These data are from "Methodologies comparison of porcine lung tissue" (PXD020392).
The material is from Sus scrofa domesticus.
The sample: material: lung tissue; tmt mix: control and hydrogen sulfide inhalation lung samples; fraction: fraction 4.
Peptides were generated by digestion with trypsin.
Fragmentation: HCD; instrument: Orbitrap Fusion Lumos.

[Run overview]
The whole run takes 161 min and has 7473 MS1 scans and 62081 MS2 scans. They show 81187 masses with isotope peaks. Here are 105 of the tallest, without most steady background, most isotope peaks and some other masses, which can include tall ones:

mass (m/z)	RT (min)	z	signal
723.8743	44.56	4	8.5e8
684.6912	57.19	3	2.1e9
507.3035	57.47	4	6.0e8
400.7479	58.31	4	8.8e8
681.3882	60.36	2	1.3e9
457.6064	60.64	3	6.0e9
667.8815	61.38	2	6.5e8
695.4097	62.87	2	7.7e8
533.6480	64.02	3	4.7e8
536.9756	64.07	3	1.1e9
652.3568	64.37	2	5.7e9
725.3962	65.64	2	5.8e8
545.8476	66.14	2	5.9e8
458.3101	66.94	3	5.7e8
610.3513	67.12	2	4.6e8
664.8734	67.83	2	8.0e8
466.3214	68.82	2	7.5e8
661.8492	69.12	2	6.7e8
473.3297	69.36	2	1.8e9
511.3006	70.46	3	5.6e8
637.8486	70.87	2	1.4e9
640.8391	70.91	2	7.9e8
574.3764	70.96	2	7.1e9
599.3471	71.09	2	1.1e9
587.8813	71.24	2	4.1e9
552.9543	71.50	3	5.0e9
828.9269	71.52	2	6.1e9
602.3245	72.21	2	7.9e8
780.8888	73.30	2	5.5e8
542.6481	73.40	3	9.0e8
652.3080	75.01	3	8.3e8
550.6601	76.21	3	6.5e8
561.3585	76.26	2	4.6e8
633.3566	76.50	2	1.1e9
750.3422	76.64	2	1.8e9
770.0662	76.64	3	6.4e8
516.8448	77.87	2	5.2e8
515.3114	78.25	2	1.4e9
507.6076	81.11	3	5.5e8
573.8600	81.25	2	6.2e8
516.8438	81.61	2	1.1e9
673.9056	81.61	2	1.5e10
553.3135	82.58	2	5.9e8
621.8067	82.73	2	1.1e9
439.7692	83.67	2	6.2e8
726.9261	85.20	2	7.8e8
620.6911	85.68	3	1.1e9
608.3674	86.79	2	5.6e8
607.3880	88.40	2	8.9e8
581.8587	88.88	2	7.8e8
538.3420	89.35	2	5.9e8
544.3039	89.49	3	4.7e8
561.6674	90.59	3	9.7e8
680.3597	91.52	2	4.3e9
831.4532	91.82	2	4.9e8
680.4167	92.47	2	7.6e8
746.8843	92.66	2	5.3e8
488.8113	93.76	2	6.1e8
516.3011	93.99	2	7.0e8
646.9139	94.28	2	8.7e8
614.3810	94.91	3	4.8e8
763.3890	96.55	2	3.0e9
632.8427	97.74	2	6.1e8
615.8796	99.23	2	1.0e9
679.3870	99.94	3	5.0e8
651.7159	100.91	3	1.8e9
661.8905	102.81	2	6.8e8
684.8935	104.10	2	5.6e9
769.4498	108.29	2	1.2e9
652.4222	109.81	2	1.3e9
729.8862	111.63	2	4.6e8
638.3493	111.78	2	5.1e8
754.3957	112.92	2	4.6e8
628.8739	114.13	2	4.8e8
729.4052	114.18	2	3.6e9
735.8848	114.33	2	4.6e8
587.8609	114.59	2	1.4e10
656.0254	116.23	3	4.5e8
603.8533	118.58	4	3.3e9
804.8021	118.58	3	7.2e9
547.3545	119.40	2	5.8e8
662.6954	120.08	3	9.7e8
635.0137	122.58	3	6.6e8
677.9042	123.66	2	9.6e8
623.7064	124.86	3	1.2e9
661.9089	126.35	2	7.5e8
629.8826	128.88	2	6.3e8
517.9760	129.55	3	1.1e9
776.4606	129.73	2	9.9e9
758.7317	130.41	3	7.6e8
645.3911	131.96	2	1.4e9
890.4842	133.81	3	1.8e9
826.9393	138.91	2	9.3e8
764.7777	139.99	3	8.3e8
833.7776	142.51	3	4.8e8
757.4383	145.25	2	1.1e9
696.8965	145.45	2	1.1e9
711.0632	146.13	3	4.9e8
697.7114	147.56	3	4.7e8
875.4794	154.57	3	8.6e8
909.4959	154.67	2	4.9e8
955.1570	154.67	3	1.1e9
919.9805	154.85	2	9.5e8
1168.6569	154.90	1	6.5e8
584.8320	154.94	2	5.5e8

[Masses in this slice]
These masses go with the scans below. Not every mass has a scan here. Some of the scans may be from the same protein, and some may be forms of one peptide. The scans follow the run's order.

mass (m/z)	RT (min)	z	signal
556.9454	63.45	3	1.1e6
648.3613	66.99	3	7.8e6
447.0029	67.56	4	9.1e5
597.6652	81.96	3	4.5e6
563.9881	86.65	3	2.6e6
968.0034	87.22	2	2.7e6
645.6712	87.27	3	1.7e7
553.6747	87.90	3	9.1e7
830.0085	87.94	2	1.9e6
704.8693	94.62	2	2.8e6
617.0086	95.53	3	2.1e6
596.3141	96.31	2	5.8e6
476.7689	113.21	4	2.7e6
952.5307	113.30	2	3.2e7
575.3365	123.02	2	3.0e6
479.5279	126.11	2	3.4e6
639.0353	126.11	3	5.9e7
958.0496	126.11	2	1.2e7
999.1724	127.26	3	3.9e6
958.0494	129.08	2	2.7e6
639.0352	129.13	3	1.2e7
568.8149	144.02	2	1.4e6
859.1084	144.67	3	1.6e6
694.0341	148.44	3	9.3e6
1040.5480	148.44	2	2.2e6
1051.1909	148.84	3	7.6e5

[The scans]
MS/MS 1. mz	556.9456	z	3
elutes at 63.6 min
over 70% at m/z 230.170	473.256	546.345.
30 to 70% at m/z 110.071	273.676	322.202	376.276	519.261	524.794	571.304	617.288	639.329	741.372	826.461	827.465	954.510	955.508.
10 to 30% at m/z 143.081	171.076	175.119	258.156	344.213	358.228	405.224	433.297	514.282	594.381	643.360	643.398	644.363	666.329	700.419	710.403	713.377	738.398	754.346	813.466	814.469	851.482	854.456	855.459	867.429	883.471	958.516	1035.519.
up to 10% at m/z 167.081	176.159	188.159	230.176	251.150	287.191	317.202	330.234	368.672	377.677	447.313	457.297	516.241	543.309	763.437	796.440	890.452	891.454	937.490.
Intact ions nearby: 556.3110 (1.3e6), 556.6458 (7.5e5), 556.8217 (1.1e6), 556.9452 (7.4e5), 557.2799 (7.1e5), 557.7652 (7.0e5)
Best candidate: [TMT6plex]-QDPS[Dehydrated]VLHTEEM[Oxidation]R (confidence 0.80)
From: Suppression of tumorigenicity 13 (Colon carcinoma) (Hsp70 interacting protein) (ST13, A0A0B8RVG5), if the peptide is right
Peak annotations: 110.071 -> imm H, 175.119 -> y1, 230.170 -> whole tag, 258.156 -> y2-CH4SO, 330.234 -> a1, 358.228 -> b1, 473.256 -> b2, 516.241 -> y4-CH4SO, 617.288 -> y5-CH4SO, 639.329 -> b4, 710.403 -> a5, 738.398 -> b5, 754.346 -> y6-CH4SO, 851.482 -> b6, 867.429 -> y7-CH4SO, 1035.519 -> y9-CH4SO

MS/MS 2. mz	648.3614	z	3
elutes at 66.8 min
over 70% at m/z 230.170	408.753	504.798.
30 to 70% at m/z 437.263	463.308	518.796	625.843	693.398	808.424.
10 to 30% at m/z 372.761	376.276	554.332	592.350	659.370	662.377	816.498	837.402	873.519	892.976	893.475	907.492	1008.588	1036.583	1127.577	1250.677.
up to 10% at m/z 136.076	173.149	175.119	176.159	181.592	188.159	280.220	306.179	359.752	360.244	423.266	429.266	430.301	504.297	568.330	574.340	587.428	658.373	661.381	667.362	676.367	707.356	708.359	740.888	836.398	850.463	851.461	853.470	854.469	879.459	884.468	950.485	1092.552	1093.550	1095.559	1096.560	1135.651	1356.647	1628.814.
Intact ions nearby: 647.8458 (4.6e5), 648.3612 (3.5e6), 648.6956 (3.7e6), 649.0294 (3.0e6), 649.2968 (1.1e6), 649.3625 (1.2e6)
Best candidate: [TMT6plex]-K[TMT6plex]GGDGYVDTESK[TMT6plex] (confidence 0.99)
From: Selenoprotein W (SELENOW, Q95KL4)
Peak annotations: 136.076 -> imm Y, 230.170 -> whole tag, 376.276 -> y1, 408.753 -> b4(2+), 437.263 -> b5(2+), 463.308 -> y2, 518.796 -> b6(2+), 568.330 -> b7(2+), 574.340 -> y3-H2O, 587.428 -> b1, 592.350 -> y3, 625.843 -> b8(2+), 667.362 -> b9-H2O(2+), 676.367 -> b9(2+), 693.398 -> y4, 740.888 -> b10(2+), 808.424 -> y5, 816.498 -> b4, 873.519 -> b5, 907.492 -> y6, 1008.588 -> a6, 1036.583 -> b6, 1127.577 -> y8, 1135.651 -> b7, 1250.677 -> b8, 1356.647 -> y11

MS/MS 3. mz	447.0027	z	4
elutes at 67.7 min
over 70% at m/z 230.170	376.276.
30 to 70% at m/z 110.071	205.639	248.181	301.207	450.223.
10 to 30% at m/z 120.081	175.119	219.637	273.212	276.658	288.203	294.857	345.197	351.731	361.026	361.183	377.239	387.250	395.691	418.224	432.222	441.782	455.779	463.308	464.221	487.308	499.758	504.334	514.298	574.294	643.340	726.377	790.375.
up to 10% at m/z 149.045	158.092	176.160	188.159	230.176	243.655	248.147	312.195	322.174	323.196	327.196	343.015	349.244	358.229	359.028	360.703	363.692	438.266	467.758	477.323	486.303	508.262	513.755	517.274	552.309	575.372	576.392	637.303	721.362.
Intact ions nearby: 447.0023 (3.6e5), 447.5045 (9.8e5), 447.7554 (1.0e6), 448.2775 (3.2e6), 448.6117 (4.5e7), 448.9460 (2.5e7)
Best candidate: [TMT6plex]-FHEM[Oxidation]HVALAQK[TMT6plex] (confidence 0.99)
From: E3 ubiquitin-protein ligase TRAF7 (TRAF7, A0A8D1P440)
Peak annotations: 110.071 -> imm H, 120.081 -> imm F, 230.170 -> whole tag, 322.174 -> b3(2+), 349.244 -> a1, 376.276 -> y1, 377.239 -> b1, 395.691 -> b4(2+), 464.221 -> b5(2+), 486.303 -> a2, 487.308 -> y2-NH3, 504.334 -> y2, 513.755 -> b6(2+), 514.298 -> b2, 575.372 -> y3, 643.340 -> b3, 726.377 -> b4-CH4SO, 790.375 -> b4

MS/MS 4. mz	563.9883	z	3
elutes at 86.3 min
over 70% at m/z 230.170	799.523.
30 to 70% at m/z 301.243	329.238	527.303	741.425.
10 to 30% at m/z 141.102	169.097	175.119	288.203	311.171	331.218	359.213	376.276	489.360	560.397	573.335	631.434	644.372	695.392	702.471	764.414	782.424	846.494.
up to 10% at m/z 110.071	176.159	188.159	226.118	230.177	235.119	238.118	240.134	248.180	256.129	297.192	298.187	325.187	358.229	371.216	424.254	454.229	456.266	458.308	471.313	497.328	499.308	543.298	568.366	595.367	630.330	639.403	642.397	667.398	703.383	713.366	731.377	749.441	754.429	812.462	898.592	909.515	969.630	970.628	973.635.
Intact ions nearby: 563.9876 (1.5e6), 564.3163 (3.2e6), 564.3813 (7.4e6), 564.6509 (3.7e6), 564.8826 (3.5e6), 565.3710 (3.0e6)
Best candidate: [TMT6plex]-TPDSTLPGPHVLAR (confidence 0.90)
From: Prostaglandin F2 receptor negative regulator (A0A8D1GPE4)
Peak annotations: 110.071 -> imm H, 175.119 -> y1, 230.170 -> whole tag, 298.187 -> y5(2+), 331.218 -> b1, 458.308 -> y4, 543.298 -> b3, 595.367 -> y5, 630.330 -> b4, 703.383 -> a5, 713.366 -> b5-H2O, 731.377 -> b5, 749.441 -> y7, 846.494 -> y8
Looks chimeric with: [TMT6plex]-VPAAALK[TMT6plex], 2+, precursor 564.38. Ions: 376.276 -> y1, 489.360 -> y2, 497.328 -> b3, 560.397 -> y3, 568.366 -> b4, 631.434 -> y4, 639.403 -> b5, 702.471 -> y5, 799.523 -> y6

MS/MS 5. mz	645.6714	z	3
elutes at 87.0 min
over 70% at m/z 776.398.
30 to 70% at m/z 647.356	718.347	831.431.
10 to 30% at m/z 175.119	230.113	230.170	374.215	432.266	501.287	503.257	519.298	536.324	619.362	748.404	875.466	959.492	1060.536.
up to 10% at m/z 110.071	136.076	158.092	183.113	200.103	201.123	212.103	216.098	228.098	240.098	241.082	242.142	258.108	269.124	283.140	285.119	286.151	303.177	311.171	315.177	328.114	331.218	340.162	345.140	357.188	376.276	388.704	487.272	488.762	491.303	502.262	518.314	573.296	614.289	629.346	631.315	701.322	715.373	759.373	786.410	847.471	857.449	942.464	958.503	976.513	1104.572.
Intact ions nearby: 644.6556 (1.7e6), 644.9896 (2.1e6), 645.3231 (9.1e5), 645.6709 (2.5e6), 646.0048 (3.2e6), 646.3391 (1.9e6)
Best candidate: [TMT6plex]-TTSQEVTQISQEAQR (confidence 0.99)
From: Trifunctional enzyme subunit alpha, mitochondrial (HADHA, Q29554)
Peak annotations: 158.092 -> y1-NH3, 175.119 -> y1, 183.113 -> internal VT-H2O, 200.103 -> internal AQ, 201.123 -> internal VT, 212.103 -> internal TQ-H2O, 216.098 -> internal SQ, 230.113 -> internal TQ, 230.170 -> whole tag, 240.098 -> internal QE-H2O, 258.108 -> internal QE, 286.151 -> y2-NH3, 303.177 -> y2, 331.218 -> b1, 345.140 -> internal SQE, 357.188 -> y3-NH3, 374.215 -> y3, 432.266 -> b2, 491.303 -> a3, 501.287 -> b3-H2O, 503.257 -> y4, 519.298 -> b3, 614.289 -> y5-NH3, 619.362 -> a4, 629.346 -> b4-H2O, 631.315 -> y5, 647.356 -> b4, 701.322 -> y6-NH3, 718.347 -> y6, 748.404 -> a5, 759.373 -> b5-NH3, 776.398 -> b5, 831.431 -> y7, 847.471 -> a6, 857.449 -> b6-H2O, 875.466 -> b6, 942.464 -> y8-NH3, 958.503 -> b7-H2O, 959.492 -> y8, 976.513 -> b7, 1060.536 -> y9, 1104.572 -> b8

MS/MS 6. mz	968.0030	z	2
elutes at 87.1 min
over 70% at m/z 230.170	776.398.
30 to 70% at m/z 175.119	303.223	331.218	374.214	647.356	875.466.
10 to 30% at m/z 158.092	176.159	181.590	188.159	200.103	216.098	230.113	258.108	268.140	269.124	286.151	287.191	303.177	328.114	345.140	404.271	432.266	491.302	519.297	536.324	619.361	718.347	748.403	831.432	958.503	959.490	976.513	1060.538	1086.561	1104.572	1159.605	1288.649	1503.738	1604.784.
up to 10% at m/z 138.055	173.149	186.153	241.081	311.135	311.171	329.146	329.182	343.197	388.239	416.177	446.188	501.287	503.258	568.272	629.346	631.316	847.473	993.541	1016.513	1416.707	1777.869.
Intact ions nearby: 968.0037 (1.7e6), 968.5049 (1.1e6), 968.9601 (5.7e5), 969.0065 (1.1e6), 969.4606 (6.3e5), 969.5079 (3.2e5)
Same neutral mass as scan 5, at another charge and at about the same time. The peaks in common include that scan's y2, y3, y4, y5, y6, y7, y8 and y9.
Best candidate: [TMT6plex]-TTSQEVTQISQEAQR (confidence 0.99)
From: Trifunctional enzyme subunit alpha, mitochondrial (HADHA, Q29554)
Peak annotations: 158.092 -> y1-NH3, 175.119 -> y1, 200.103 -> internal AQ, 216.098 -> internal SQ, 230.113 -> internal TQ, 230.170 -> whole tag, 258.108 -> internal QE, 286.151 -> y2-NH3, 303.177 -> y2, 303.223 -> a1, 311.135 -> internal QEA-H2O, 311.171 -> internal VTQ-H2O, 329.146 -> internal QEA, 329.182 -> internal VTQ, 331.218 -> b1, 343.197 -> internal TQI, 345.140 -> internal SQE, 374.214 -> y3, 404.271 -> a2, 416.177 -> internal SQEA, 432.266 -> b2, 446.188 -> internal TSQE, 491.302 -> a3, 501.287 -> b3-H2O, 503.258 -> y4, 519.297 -> b3, 619.361 -> a4, 629.346 -> b4-H2O, 631.316 -> y5, 647.356 -> b4, 718.347 -> y6, 748.403 -> a5, 776.398 -> b5, 831.432 -> y7, 847.473 -> a6, 875.466 -> b6, 958.503 -> b7-H2O, 959.490 -> y8, 976.513 -> b7, 1060.538 -> y9, 1086.561 -> b8-H2O, 1104.572 -> b8, 1159.605 -> y10, 1288.649 -> y11, 1416.707 -> y12, 1503.738 -> y13, 1604.784 -> y14

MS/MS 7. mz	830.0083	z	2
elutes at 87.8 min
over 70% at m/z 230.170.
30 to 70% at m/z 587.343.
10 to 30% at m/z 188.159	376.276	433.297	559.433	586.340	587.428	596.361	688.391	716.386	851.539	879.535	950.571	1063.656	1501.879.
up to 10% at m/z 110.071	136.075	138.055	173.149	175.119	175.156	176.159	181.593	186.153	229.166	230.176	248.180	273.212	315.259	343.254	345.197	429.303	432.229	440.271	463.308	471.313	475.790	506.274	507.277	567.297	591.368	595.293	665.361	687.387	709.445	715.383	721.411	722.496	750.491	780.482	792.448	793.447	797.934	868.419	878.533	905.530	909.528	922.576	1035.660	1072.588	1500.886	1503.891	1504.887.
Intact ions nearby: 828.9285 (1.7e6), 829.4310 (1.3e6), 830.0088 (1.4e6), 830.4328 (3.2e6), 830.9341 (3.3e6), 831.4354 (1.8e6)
Best candidate: [TMT6plex]-K[TMT6plex]YEAIYGK[TMT6plex] (confidence 0.99)
From: Trifunctional enzyme subunit alpha, mitochondrial (HADHA, Q29554)
Peak annotations: 136.075 -> imm Y, 230.170 -> whole tag, 376.276 -> y1, 433.297 -> y2, 475.790 -> b4(2+), 559.433 -> a1, 587.428 -> b1, 596.361 -> y3, 709.445 -> y4, 722.496 -> a2, 750.491 -> b2, 780.482 -> y5, 851.539 -> a3, 879.535 -> b3, 909.528 -> y6, 922.576 -> a4, 950.571 -> b4, 1035.660 -> a5, 1063.656 -> b5, 1072.588 -> y7

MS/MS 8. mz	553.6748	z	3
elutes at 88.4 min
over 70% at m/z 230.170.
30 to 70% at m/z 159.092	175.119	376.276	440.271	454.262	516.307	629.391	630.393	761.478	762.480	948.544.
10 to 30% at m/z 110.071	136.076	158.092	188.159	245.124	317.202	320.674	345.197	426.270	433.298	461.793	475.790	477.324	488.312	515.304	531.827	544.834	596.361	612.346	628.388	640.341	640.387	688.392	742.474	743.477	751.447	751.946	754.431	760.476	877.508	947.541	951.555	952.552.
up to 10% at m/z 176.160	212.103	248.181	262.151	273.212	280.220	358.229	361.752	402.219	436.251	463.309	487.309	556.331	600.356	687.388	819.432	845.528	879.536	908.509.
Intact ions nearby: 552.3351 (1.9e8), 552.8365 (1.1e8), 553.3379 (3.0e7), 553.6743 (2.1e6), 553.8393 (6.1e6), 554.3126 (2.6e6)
The same neutral mass as scan 7, in a different charge state. Recurring here: that scan's b3, b4(2+), y1, y2 and y3.
Best candidate: [TMT6plex]-K[TMT6plex]YEAIYGK[TMT6plex] (confidence 0.90)
From: Trifunctional enzyme subunit alpha, mitochondrial (HADHA, Q29554)
Peak annotations: 136.076 -> imm Y, 230.170 -> whole tag, 376.276 -> y1, 433.298 -> y2, 440.271 -> b3(2+), 475.790 -> b4(2+), 596.361 -> y3, 879.536 -> b3
Looks chimeric with: [TMT6plex]-SHWLGPNYTK[TMT6plex], 3+, precursor 554.31. Ions: 454.262 -> b2, 477.324 -> y2, 640.341 -> b3, 640.387 -> y3, 754.431 -> y4, 908.509 -> y6

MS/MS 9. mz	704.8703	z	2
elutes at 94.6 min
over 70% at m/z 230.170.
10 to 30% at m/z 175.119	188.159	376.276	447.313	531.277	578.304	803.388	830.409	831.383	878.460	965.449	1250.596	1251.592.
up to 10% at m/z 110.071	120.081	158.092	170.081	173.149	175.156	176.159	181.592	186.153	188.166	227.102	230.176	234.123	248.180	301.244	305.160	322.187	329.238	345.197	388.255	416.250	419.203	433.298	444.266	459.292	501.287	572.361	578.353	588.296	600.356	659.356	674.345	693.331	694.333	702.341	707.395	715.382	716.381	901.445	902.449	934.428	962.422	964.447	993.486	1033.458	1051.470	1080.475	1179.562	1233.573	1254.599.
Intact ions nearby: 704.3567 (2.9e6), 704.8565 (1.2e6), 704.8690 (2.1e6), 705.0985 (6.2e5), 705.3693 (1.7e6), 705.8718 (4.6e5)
Best candidate: [TMT6plex]-WDGNEMAK[TMT6plex] (confidence 0.99)
From: BRISC and BRCA1-A complex member 2 (BRE, A0A0B8RTW4)
Peak annotations: 230.170 -> whole tag, 345.197 -> y4-H2O(2+), 376.276 -> y1, 388.255 -> a1, 416.250 -> b1, 447.313 -> y2, 531.277 -> b2, 578.353 -> y3, 588.296 -> b3, 674.345 -> a4, 702.341 -> b4, 707.395 -> y4, 803.388 -> a5, 831.383 -> b5, 878.460 -> y6, 934.428 -> a6, 962.422 -> b6, 993.486 -> y7, 1033.458 -> b7

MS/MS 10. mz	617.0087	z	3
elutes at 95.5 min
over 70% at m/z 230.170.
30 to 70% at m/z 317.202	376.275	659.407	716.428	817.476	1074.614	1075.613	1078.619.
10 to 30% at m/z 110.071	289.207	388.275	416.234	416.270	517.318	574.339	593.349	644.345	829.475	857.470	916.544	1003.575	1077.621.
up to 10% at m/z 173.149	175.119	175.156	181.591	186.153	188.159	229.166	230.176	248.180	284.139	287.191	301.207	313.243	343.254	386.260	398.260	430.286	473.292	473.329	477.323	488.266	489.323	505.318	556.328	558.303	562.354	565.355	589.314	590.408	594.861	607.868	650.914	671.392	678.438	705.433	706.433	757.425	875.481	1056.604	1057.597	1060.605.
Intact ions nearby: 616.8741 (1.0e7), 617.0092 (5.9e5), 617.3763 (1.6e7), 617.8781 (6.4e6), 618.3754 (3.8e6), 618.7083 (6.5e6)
Best candidate: [TMT6plex]-ISYIHTADDEVK[TMT6plex] (confidence 0.30)
From: FRAS1-related extracellular matrix protein 2 (A0A480EXQ4), if the peptide is right
Peak annotations: 110.071 -> imm H, 230.170 -> whole tag, 343.254 -> b1, 376.275 -> y1, 430.286 -> b2, 565.355 -> a3, 593.349 -> b3, 678.438 -> a4, 706.433 -> b4
Looks chimeric with: [TMT6plex]-SVTGPWK[TMT6plex], 2+, precursor 616.87. Ions: 416.270 -> b2, 517.318 -> b3, 562.354 -> y2, 574.339 -> b4, 659.407 -> y3, 671.392 -> b5, 716.428 -> y4, 817.476 -> y5, 857.470 -> b6, 916.544 -> y6

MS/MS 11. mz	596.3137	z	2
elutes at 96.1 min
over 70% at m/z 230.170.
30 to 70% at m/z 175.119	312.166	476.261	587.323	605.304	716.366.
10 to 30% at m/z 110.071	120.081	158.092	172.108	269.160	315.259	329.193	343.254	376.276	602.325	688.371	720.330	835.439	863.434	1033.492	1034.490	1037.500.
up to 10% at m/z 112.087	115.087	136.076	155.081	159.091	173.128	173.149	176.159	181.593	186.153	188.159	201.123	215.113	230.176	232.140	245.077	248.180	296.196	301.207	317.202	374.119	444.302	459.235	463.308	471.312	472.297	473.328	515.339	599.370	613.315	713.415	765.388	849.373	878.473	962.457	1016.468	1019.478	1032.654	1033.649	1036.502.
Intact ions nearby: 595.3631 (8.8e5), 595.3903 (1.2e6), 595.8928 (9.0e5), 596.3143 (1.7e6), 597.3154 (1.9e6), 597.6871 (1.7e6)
Best candidate: [TMT6plex]-LEDEFPGR (confidence 0.99)
From: Selenoprotein W (SELENOW, Q95KL4)
Peak annotations: 112.087 -> imm R-NH3, 120.081 -> imm F, 155.081 -> internal PG, 158.092 -> y1-NH3, 175.119 -> y1, 215.113 -> y2-NH3, 230.170 -> whole tag, 232.140 -> y2, 245.077 -> internal ED, 312.166 -> y3-NH3, 315.259 -> a1, 329.193 -> y3, 343.254 -> b1, 374.119 -> internal EDE, 444.302 -> a2, 459.235 -> y4-NH3, 472.297 -> b2, 476.261 -> y4, 587.323 -> b3, 605.304 -> y5, 688.371 -> a4, 716.366 -> b4, 720.330 -> y6, 835.439 -> a5, 849.373 -> y7, 863.434 -> b5

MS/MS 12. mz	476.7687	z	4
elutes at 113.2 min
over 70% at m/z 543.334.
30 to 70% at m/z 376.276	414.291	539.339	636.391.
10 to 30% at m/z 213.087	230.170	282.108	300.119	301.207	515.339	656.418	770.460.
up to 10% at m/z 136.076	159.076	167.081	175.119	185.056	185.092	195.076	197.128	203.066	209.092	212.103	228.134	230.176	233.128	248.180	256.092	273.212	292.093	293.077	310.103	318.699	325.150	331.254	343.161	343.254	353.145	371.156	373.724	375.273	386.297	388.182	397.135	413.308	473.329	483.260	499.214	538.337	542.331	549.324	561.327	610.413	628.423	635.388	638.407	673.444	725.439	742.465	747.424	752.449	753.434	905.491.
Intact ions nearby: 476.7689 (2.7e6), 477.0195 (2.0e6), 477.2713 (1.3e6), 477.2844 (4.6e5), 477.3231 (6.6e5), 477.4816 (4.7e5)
Best candidate: [TMT6plex]-AIEINPDSAQPYK[TMT6plex] (confidence 0.99)
From: Suppression of tumorigenicity 13 (Colon carcinoma) (Hsp70 interacting protein) (ST13, A0A0B8RVG5)
Peak annotations: 136.076 -> imm Y, 159.076 -> internal SA, 185.056 -> internal DS-H2O, 185.092 -> internal PD-CO, 203.066 -> internal DS, 212.103 -> internal NP, 213.087 -> internal PD, 228.134 -> internal IN, 230.170 -> whole tag, 273.212 -> a1, 282.108 -> internal PDS-H2O, 300.119 -> internal PDS, 301.207 -> b1, 318.699 -> y3(2+), 371.156 -> internal PDSA, 376.276 -> y1, 386.297 -> a2, 414.291 -> b2, 499.214 -> internal PDSAQ, 515.339 -> a3, 539.339 -> y2, 543.334 -> b3, 628.423 -> a4, 636.391 -> y3, 638.407 -> b4-H2O, 656.418 -> b4, 742.465 -> a5, 747.424 -> y4-NH3, 752.449 -> b5-H2O, 753.434 -> b5-NH3, 770.460 -> b5, 905.491 -> y6-NH3

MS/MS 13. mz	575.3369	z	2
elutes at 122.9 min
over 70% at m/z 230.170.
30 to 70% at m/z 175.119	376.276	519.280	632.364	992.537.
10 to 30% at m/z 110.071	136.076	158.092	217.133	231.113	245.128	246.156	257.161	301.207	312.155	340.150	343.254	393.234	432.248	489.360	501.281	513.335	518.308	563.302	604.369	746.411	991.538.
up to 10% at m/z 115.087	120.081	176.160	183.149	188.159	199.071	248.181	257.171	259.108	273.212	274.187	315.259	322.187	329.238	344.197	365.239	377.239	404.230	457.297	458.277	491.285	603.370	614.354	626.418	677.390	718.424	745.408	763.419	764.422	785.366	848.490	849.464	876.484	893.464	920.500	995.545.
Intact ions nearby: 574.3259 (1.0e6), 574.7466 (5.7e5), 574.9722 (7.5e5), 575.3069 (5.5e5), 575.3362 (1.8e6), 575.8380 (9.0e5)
Best candidate: [TMT6plex]-AMSIPFVR (confidence 0.99)
From: Trifunctional enzyme subunit alpha, mitochondrial (HADHA, Q29554)
Peak annotations: 120.081 -> imm F, 158.092 -> y1-NH3, 175.119 -> y1, 230.170 -> whole tag, 257.161 -> y2-NH3, 273.212 -> a1, 274.187 -> y2, 301.207 -> b1, 344.197 -> internal PFV, 404.230 -> y3-NH3, 432.248 -> b2, 491.285 -> a3, 501.281 -> y4-NH3, 518.308 -> y4, 519.280 -> b3, 604.369 -> a4, 614.354 -> b4-H2O, 632.364 -> b4, 718.424 -> y6, 848.490 -> a6, 849.464 -> y7, 876.484 -> b6

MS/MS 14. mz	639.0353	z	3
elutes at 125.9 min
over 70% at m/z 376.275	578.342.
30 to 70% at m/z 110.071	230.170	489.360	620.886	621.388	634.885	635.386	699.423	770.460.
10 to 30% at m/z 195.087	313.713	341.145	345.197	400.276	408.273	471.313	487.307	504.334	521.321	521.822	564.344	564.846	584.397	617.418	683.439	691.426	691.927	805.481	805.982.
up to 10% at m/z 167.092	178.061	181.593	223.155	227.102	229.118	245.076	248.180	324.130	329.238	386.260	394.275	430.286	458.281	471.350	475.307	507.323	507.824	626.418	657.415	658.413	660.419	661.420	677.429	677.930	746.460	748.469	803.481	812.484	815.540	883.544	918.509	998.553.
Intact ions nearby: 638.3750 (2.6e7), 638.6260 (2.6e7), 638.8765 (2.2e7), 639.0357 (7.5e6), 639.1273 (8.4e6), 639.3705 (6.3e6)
Best candidate: [TMT6plex]-VAAIDALNN[Deamidated]GELQK[TMT6plex] (confidence 0.98)
From: Suppression of tumorigenicity 13 (Colon carcinoma) (Hsp70 interacting protein) (ST13, A0A0B8RVG5)
Peak annotations: 230.170 -> whole tag, 329.238 -> b1, 376.275 -> y1, 400.276 -> b2, 471.313 -> b3, 487.307 -> y2-NH3, 504.334 -> y2, 584.397 -> b4, 617.418 -> y3, 699.423 -> b5, 746.460 -> y4, 770.460 -> b6, 803.481 -> y5, 883.544 -> b7, 918.509 -> y6

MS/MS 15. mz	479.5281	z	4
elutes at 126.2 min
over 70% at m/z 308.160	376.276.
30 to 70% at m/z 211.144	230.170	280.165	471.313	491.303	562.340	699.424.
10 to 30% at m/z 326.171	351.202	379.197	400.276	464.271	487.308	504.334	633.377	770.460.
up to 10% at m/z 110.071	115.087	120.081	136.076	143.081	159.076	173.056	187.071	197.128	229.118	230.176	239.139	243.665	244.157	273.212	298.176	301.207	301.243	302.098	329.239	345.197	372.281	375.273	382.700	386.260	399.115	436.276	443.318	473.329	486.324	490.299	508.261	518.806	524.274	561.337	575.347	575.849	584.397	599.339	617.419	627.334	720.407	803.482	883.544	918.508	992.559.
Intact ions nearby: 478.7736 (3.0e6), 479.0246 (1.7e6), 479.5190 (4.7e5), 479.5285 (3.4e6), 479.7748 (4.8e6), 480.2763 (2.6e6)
Same neutral mass as scan 14, at another charge and at about the same time. The peaks in common include that scan's b5, b6, b7, y1, y2, y3, y5 and y6.
Best candidate: [TMT6plex]-VAAIDALNN[Deamidated]GELQK[TMT6plex] (confidence 0.90)
From: Suppression of tumorigenicity 13 (Colon carcinoma) (Hsp70 interacting protein) (ST13, A0A0B8RVG5)
Peak annotations: 230.170 -> whole tag, 244.157 -> y2-NH3(2+), 301.243 -> a1, 302.098 -> internal N[Deamidated]GE, 329.239 -> b1, 372.281 -> a2, 376.276 -> y1, 400.276 -> b2, 443.318 -> a3, 471.313 -> b3, 486.324 -> y2-H2O, 487.308 -> y2-NH3, 504.334 -> y2, 508.261 -> y7-NH3(2+), 584.397 -> b4, 617.419 -> y3, 699.424 -> b5, 770.460 -> b6, 803.482 -> y5, 883.544 -> b7, 918.508 -> y6

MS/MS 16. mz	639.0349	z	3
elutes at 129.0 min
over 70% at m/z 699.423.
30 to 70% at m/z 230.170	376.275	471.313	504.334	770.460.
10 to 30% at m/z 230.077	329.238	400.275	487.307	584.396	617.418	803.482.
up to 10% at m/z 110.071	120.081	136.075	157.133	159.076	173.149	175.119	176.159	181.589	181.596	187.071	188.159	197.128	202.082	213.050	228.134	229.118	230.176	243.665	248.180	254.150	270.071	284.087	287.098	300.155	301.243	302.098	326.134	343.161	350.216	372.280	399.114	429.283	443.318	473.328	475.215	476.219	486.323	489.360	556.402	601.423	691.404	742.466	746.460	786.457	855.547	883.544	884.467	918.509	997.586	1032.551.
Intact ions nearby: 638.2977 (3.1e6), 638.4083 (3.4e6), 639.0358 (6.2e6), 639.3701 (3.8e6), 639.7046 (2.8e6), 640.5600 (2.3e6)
The same neutral mass as scan 15, at another charge, but 3 min later. The peaks in common include that scan's b5, b6, b7, y1, y2, y3, y5 and y6.
Best candidate: [TMT6plex]-VAAIDALNN[Deamidated]GELQK[TMT6plex] (confidence 0.99)
From: Suppression of tumorigenicity 13 (Colon carcinoma) (Hsp70 interacting protein) (ST13, A0A0B8RVG5)
Peak annotations: 159.076 -> internal DA-CO, 187.071 -> internal DA, 202.082 -> internal NN[Deamidated]-CO, 228.134 -> internal LN, 229.118 -> internal ID, 230.077 -> internal NN[Deamidated], 230.170 -> whole tag, 284.087 -> internal N[Deamidated]GE-H2O, 287.098 -> internal NN[Deamidated]G, 300.155 -> internal AID, 301.243 -> a1, 302.098 -> internal N[Deamidated]GE, 329.238 -> b1, 343.161 -> internal LNN[Deamidated], 372.280 -> a2, 376.275 -> y1, 400.275 -> b2, 443.318 -> a3, 471.313 -> b3, 486.323 -> y2-H2O, 487.307 -> y2-NH3, 504.334 -> y2, 556.402 -> a4, 584.396 -> b4, 617.418 -> y3, 699.423 -> b5, 742.466 -> a6, 746.460 -> y4, 770.460 -> b6, 786.457 -> y5-NH3, 803.482 -> y5, 855.547 -> a7, 883.544 -> b7, 918.509 -> y6, 997.586 -> b8, 1032.551 -> y7

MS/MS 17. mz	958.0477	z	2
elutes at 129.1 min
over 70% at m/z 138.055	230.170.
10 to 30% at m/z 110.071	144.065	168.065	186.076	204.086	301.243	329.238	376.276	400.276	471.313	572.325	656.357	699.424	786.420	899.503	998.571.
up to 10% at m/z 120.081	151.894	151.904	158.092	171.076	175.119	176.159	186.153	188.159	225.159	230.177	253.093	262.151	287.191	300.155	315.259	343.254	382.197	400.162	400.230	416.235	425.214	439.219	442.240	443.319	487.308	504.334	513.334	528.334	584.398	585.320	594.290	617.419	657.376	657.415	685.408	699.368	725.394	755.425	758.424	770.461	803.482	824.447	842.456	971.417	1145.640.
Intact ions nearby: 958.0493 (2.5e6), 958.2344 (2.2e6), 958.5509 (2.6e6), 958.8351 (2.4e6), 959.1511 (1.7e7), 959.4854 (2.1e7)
The same neutral mass as scan 16, at another charge and at about the same time. A modification may sit on another residue here, which would move the fragments between the two sites. Recurring here: that scan's b3, b4, b5, b6, y1, y2, y3 and y5.
Best candidate: [TMT6plex]-VAAIDALN[Deamidated]NGELQK[TMT6plex] (confidence 0.65) or [TMT6plex]-VAAIDALNN[Deamidated]GELQK[TMT6plex] (confidence 0.30)
From: Suppression of tumorigenicity 13 (Colon carcinoma) (Hsp70 interacting protein) (ST13, A0A0B8RVG5)
Peak annotations under the best match: 230.170 -> whole tag, 300.155 -> internal AID, 301.243 -> a1, 329.238 -> b1, 376.276 -> y1, 400.276 -> b2, 443.319 -> a3, 471.313 -> b3, 487.308 -> y2-NH3, 504.334 -> y2, 584.398 -> b4, 617.419 -> y3, 699.424 -> b5, 770.461 -> b6, 803.482 -> y5, 998.571 -> b8, 1145.640 -> y8

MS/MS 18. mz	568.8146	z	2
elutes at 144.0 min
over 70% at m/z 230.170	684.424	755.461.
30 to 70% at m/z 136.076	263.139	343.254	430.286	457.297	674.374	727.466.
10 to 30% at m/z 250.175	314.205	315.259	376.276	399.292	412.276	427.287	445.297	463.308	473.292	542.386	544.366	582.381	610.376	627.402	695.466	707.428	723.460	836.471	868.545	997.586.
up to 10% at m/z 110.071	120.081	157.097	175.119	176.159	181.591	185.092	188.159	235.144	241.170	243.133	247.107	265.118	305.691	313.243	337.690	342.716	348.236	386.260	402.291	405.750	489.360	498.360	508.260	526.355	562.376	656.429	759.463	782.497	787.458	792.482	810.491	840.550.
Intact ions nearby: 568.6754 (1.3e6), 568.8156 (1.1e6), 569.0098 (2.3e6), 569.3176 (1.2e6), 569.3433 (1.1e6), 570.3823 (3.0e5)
Best candidate: [TMT6plex]-ISPM[Oxidation]LSPF (confidence 0.85) or [TMT6plex]-ISP[Oxidation]MLSPF (confidence 0.15)
From: BRISC and BRCA1-A complex member 2 (BRE, A0A0B8RTW4)
Peak annotations under the best match: 120.081 -> imm F, 230.170 -> whole tag, 263.139 -> y2, 315.259 -> a1, 343.254 -> b1, 402.291 -> a2, 412.276 -> b2-H2O, 430.286 -> b2, 610.376 -> b4-CH4SO, 674.374 -> b4, 723.460 -> b5-CH4SO, 759.463 -> a5, 787.458 -> b5, 810.491 -> b6-CH4SO

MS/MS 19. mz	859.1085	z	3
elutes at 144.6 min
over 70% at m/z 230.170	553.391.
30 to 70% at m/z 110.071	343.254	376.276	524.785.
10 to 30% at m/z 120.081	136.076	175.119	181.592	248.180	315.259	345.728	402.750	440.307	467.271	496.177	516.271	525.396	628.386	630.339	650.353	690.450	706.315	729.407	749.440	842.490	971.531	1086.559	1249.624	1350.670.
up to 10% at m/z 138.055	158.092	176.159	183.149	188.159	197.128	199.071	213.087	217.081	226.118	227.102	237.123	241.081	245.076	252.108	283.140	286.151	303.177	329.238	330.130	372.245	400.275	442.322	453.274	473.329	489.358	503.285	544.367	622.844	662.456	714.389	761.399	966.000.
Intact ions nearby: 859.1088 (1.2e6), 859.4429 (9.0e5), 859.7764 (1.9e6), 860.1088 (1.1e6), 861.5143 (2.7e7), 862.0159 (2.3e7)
Best candidate: [TMT6plex]-IPIHNEDITYDELVLM[Oxidation]MQR (confidence 0.65) or [TMT6plex]-IPIHNEDITYDELVLMM[Oxidation]QR (confidence 0.35)
From: Trafficking from ER to golgi regulator (TFG, I3LNI2)
Peak annotations under the best match: 110.071 -> imm H, 136.076 -> imm Y, 158.092 -> y1-NH3, 175.119 -> y1, 217.081 -> internal ED-CO, 230.170 -> whole tag, 245.076 -> internal ED, 252.108 -> internal HN, 286.151 -> y2-NH3, 303.177 -> y2, 315.259 -> a1, 343.254 -> b1, 345.728 -> b4(2+), 402.750 -> b5(2+), 440.307 -> b2, 467.271 -> b6(2+), 496.177 -> internal HNED, 516.271 -> b7-NH3(2+), 524.785 -> b7(2+), 525.396 -> a3, 553.391 -> b3, 622.844 -> b9-H2O(2+), 630.339 -> y5-CH4SO, 662.456 -> a4, 690.450 -> b4, 706.315 -> internal PIHNED, 729.407 -> y6-CH4SO, 842.490 -> y7-CH4SO, 971.531 -> y8-CH4SO, 1086.559 -> y9-CH4SO, 1249.624 -> y10-CH4SO, 1350.670 -> y11-CH4SO

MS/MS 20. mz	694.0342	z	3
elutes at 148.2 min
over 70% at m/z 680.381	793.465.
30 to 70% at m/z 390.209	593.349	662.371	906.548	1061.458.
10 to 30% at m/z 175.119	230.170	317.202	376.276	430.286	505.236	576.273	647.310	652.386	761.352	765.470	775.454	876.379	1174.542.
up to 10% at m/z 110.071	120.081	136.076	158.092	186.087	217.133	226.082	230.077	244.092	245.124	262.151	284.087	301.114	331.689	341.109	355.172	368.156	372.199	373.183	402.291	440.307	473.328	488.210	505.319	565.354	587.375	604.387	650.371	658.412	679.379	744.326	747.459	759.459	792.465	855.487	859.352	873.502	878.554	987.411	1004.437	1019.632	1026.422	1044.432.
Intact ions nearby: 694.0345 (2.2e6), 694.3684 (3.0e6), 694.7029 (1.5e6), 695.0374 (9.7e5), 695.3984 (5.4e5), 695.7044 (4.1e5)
Best candidate: [TMT6plex]-SIYSLILGQDNAADQSR (confidence 0.99)
From: ER membrane protein complex subunit 3 (EMC3, A0A8D0NDB6)
Peak annotations: 136.076 -> imm Y, 158.092 -> y1-NH3, 175.119 -> y1, 186.087 -> internal GQ, 230.077 -> internal DN, 230.170 -> whole tag, 244.092 -> internal QD, 245.124 -> y2-NH3, 262.151 -> y2, 301.114 -> internal GQD, 317.202 -> b1, 372.199 -> y3-H2O, 373.183 -> y3-NH3, 390.209 -> y3, 402.291 -> a2, 430.286 -> b2, 488.210 -> y4-NH3, 505.236 -> y4, 565.354 -> a3, 576.273 -> y5, 593.349 -> b3, 647.310 -> y6, 652.386 -> a4, 662.371 -> b4-H2O, 680.381 -> b4, 744.326 -> y7-NH3, 761.352 -> y7, 765.470 -> a5, 775.454 -> b5-H2O, 793.465 -> b5, 859.352 -> y8-NH3, 876.379 -> y8, 878.554 -> a6, 906.548 -> b6, 987.411 -> y9-NH3, 1004.437 -> y9, 1019.632 -> b7, 1044.432 -> y10-NH3, 1061.458 -> y10, 1174.542 -> y11

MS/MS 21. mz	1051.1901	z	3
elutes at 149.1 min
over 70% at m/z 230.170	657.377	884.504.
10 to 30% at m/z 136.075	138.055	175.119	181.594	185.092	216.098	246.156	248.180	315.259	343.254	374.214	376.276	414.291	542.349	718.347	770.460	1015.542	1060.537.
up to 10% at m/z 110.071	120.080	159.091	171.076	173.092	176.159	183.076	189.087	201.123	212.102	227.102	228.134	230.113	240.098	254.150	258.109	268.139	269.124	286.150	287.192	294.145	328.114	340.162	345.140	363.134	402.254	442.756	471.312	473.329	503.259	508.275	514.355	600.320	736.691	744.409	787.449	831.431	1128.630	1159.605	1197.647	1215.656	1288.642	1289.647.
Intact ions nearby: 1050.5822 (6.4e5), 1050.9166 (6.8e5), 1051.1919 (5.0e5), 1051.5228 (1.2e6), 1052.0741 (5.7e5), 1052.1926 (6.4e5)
Against scan 5, the neutral mass is about 1216.56 Da heavier. The peaks in common include scan 5's y1, y3, y4, y6, y7 and y9.
Best candidate: [TMT6plex]-IAGADINMLSAC[Carbamidomethyl]TTSQEVTQISQEAQR (confidence 0.99)
From: Trifunctional enzyme subunit alpha, mitochondrial (HADHA, Q29554)
Peak annotations: 171.076 -> internal TS-H2O, 175.119 -> y1, 189.087 -> internal TS, 201.123 -> internal LS, 212.102 -> internal TQ-H2O, 216.098 -> internal SQ, 228.134 -> internal IN, 230.113 -> internal TQ, 230.170 -> whole tag, 240.098 -> internal QE-H2O, 258.109 -> internal QE, 286.150 -> y2-NH3, 315.259 -> a1, 343.254 -> b1, 345.140 -> internal SQE, 363.134 -> internal C[Carbamidomethyl]TT, 374.214 -> y3, 414.291 -> b2, 471.312 -> b3, 503.259 -> y4, 514.355 -> a4, 542.349 -> b4, 657.377 -> b5, 718.347 -> y6, 770.460 -> b6, 831.431 -> y7, 884.504 -> b7, 1015.542 -> b8, 1060.537 -> y9, 1128.630 -> b9, 1159.605 -> y10, 1197.647 -> b10-H2O, 1215.656 -> b10, 1288.642 -> y11, 1289.647 -> y11 isotope

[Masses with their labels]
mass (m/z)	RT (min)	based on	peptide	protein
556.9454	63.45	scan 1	[TMT6plex]-QDPS[Dehydrated]VLHTEEM[Oxidation]R (uncertain)	ST13, if the peptide is right
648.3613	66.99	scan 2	[TMT6plex]-K[TMT6plex]GGDGYVDTESK[TMT6plex]	SELENOW
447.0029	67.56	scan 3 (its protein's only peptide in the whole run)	[TMT6plex]-FHEM[Oxidation]HVALAQK[TMT6plex]	TRAF7 (rests on one peptide)
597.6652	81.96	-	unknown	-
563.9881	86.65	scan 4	[TMT6plex]-TPDSTLPGPHVLAR	Prostaglandin F2 receptor negative regulator (A0A8D1GPE4)
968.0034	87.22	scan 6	[TMT6plex]-TTSQEVTQISQEAQR	HADHA
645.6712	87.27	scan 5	[TMT6plex]-TTSQEVTQISQEAQR	HADHA
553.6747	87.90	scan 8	[TMT6plex]-K[TMT6plex]YEAIYGK[TMT6plex]	HADHA
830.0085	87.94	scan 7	[TMT6plex]-K[TMT6plex]YEAIYGK[TMT6plex]	HADHA
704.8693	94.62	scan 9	[TMT6plex]-WDGNEMAK[TMT6plex]	BRE
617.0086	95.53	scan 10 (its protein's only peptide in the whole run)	[TMT6plex]-ISYIHTADDEVK[TMT6plex] (only a guess)	FRAS1-related extracellular matrix protein 2 (A0A480EXQ4), if the peptide is right (rests on one peptide)
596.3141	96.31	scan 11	[TMT6plex]-LEDEFPGR	SELENOW
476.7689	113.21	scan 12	[TMT6plex]-AIEINPDSAQPYK[TMT6plex]	ST13
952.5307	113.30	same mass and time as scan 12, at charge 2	[TMT6plex]-AIEINPDSAQPYK[TMT6plex]	ST13
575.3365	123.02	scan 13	[TMT6plex]-AMSIPFVR	HADHA
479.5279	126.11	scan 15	[TMT6plex]-VAAIDALNN[Deamidated]GELQK[TMT6plex]	ST13
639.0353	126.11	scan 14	[TMT6plex]-VAAIDALNN[Deamidated]GELQK[TMT6plex]	ST13
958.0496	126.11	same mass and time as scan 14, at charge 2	[TMT6plex]-VAAIDALNN[Deamidated]GELQK[TMT6plex]	ST13
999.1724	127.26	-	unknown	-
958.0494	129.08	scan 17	[TMT6plex]-VAAIDALN[Deamidated]NGELQK[TMT6plex] (site uncertain)	ST13
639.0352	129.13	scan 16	[TMT6plex]-VAAIDALNN[Deamidated]GELQK[TMT6plex]	ST13
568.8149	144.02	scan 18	[TMT6plex]-ISPM[Oxidation]LSPF (site uncertain)	BRE
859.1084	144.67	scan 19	[TMT6plex]-IPIHNEDITYDELVLM[Oxidation]MQR (site uncertain)	TFG
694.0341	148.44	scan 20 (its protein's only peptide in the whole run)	[TMT6plex]-SIYSLILGQDNAADQSR	EMC3 (rests on one peptide)
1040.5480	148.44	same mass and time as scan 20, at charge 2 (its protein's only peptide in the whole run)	[TMT6plex]-SIYSLILGQDNAADQSR	EMC3 (rests on one peptide)
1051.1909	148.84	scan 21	[TMT6plex]-IAGADINMLSAC[Carbamidomethyl]TTSQEVTQISQEAQR	HADHA

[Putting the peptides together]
- Scans 2 and 11: 2 peptides of Selenoprotein W (SELENOW, Q95KL4). These scans cover residues 26-33 and 61-72 of its 87 residues.
- Scans 5, 6, 7, 8, 13 and 21: 4 peptides of Trifunctional enzyme subunit alpha, mitochondrial (HADHA, Q29554). These scans cover residues 99-125, 272-279 and 735-742 of its 763 residues.
- Scans 9 and 18: 2 peptides of BRISC and BRCA1-A complex member 2 (BRE, A0A0B8RTW4). These scans cover residues 10-17 and 352-359 of its 382 residues.
- Scans 12, 14, 15, 16 and 17: 2 peptides of Suppression of tumorigenicity 13 (Colon carcinoma) (Hsp70 interacting protein) (ST13, A0A0B8RVG5). These scans cover residues 119-132 and 174-186 of its 369 residues. Scan 1 may belong here too.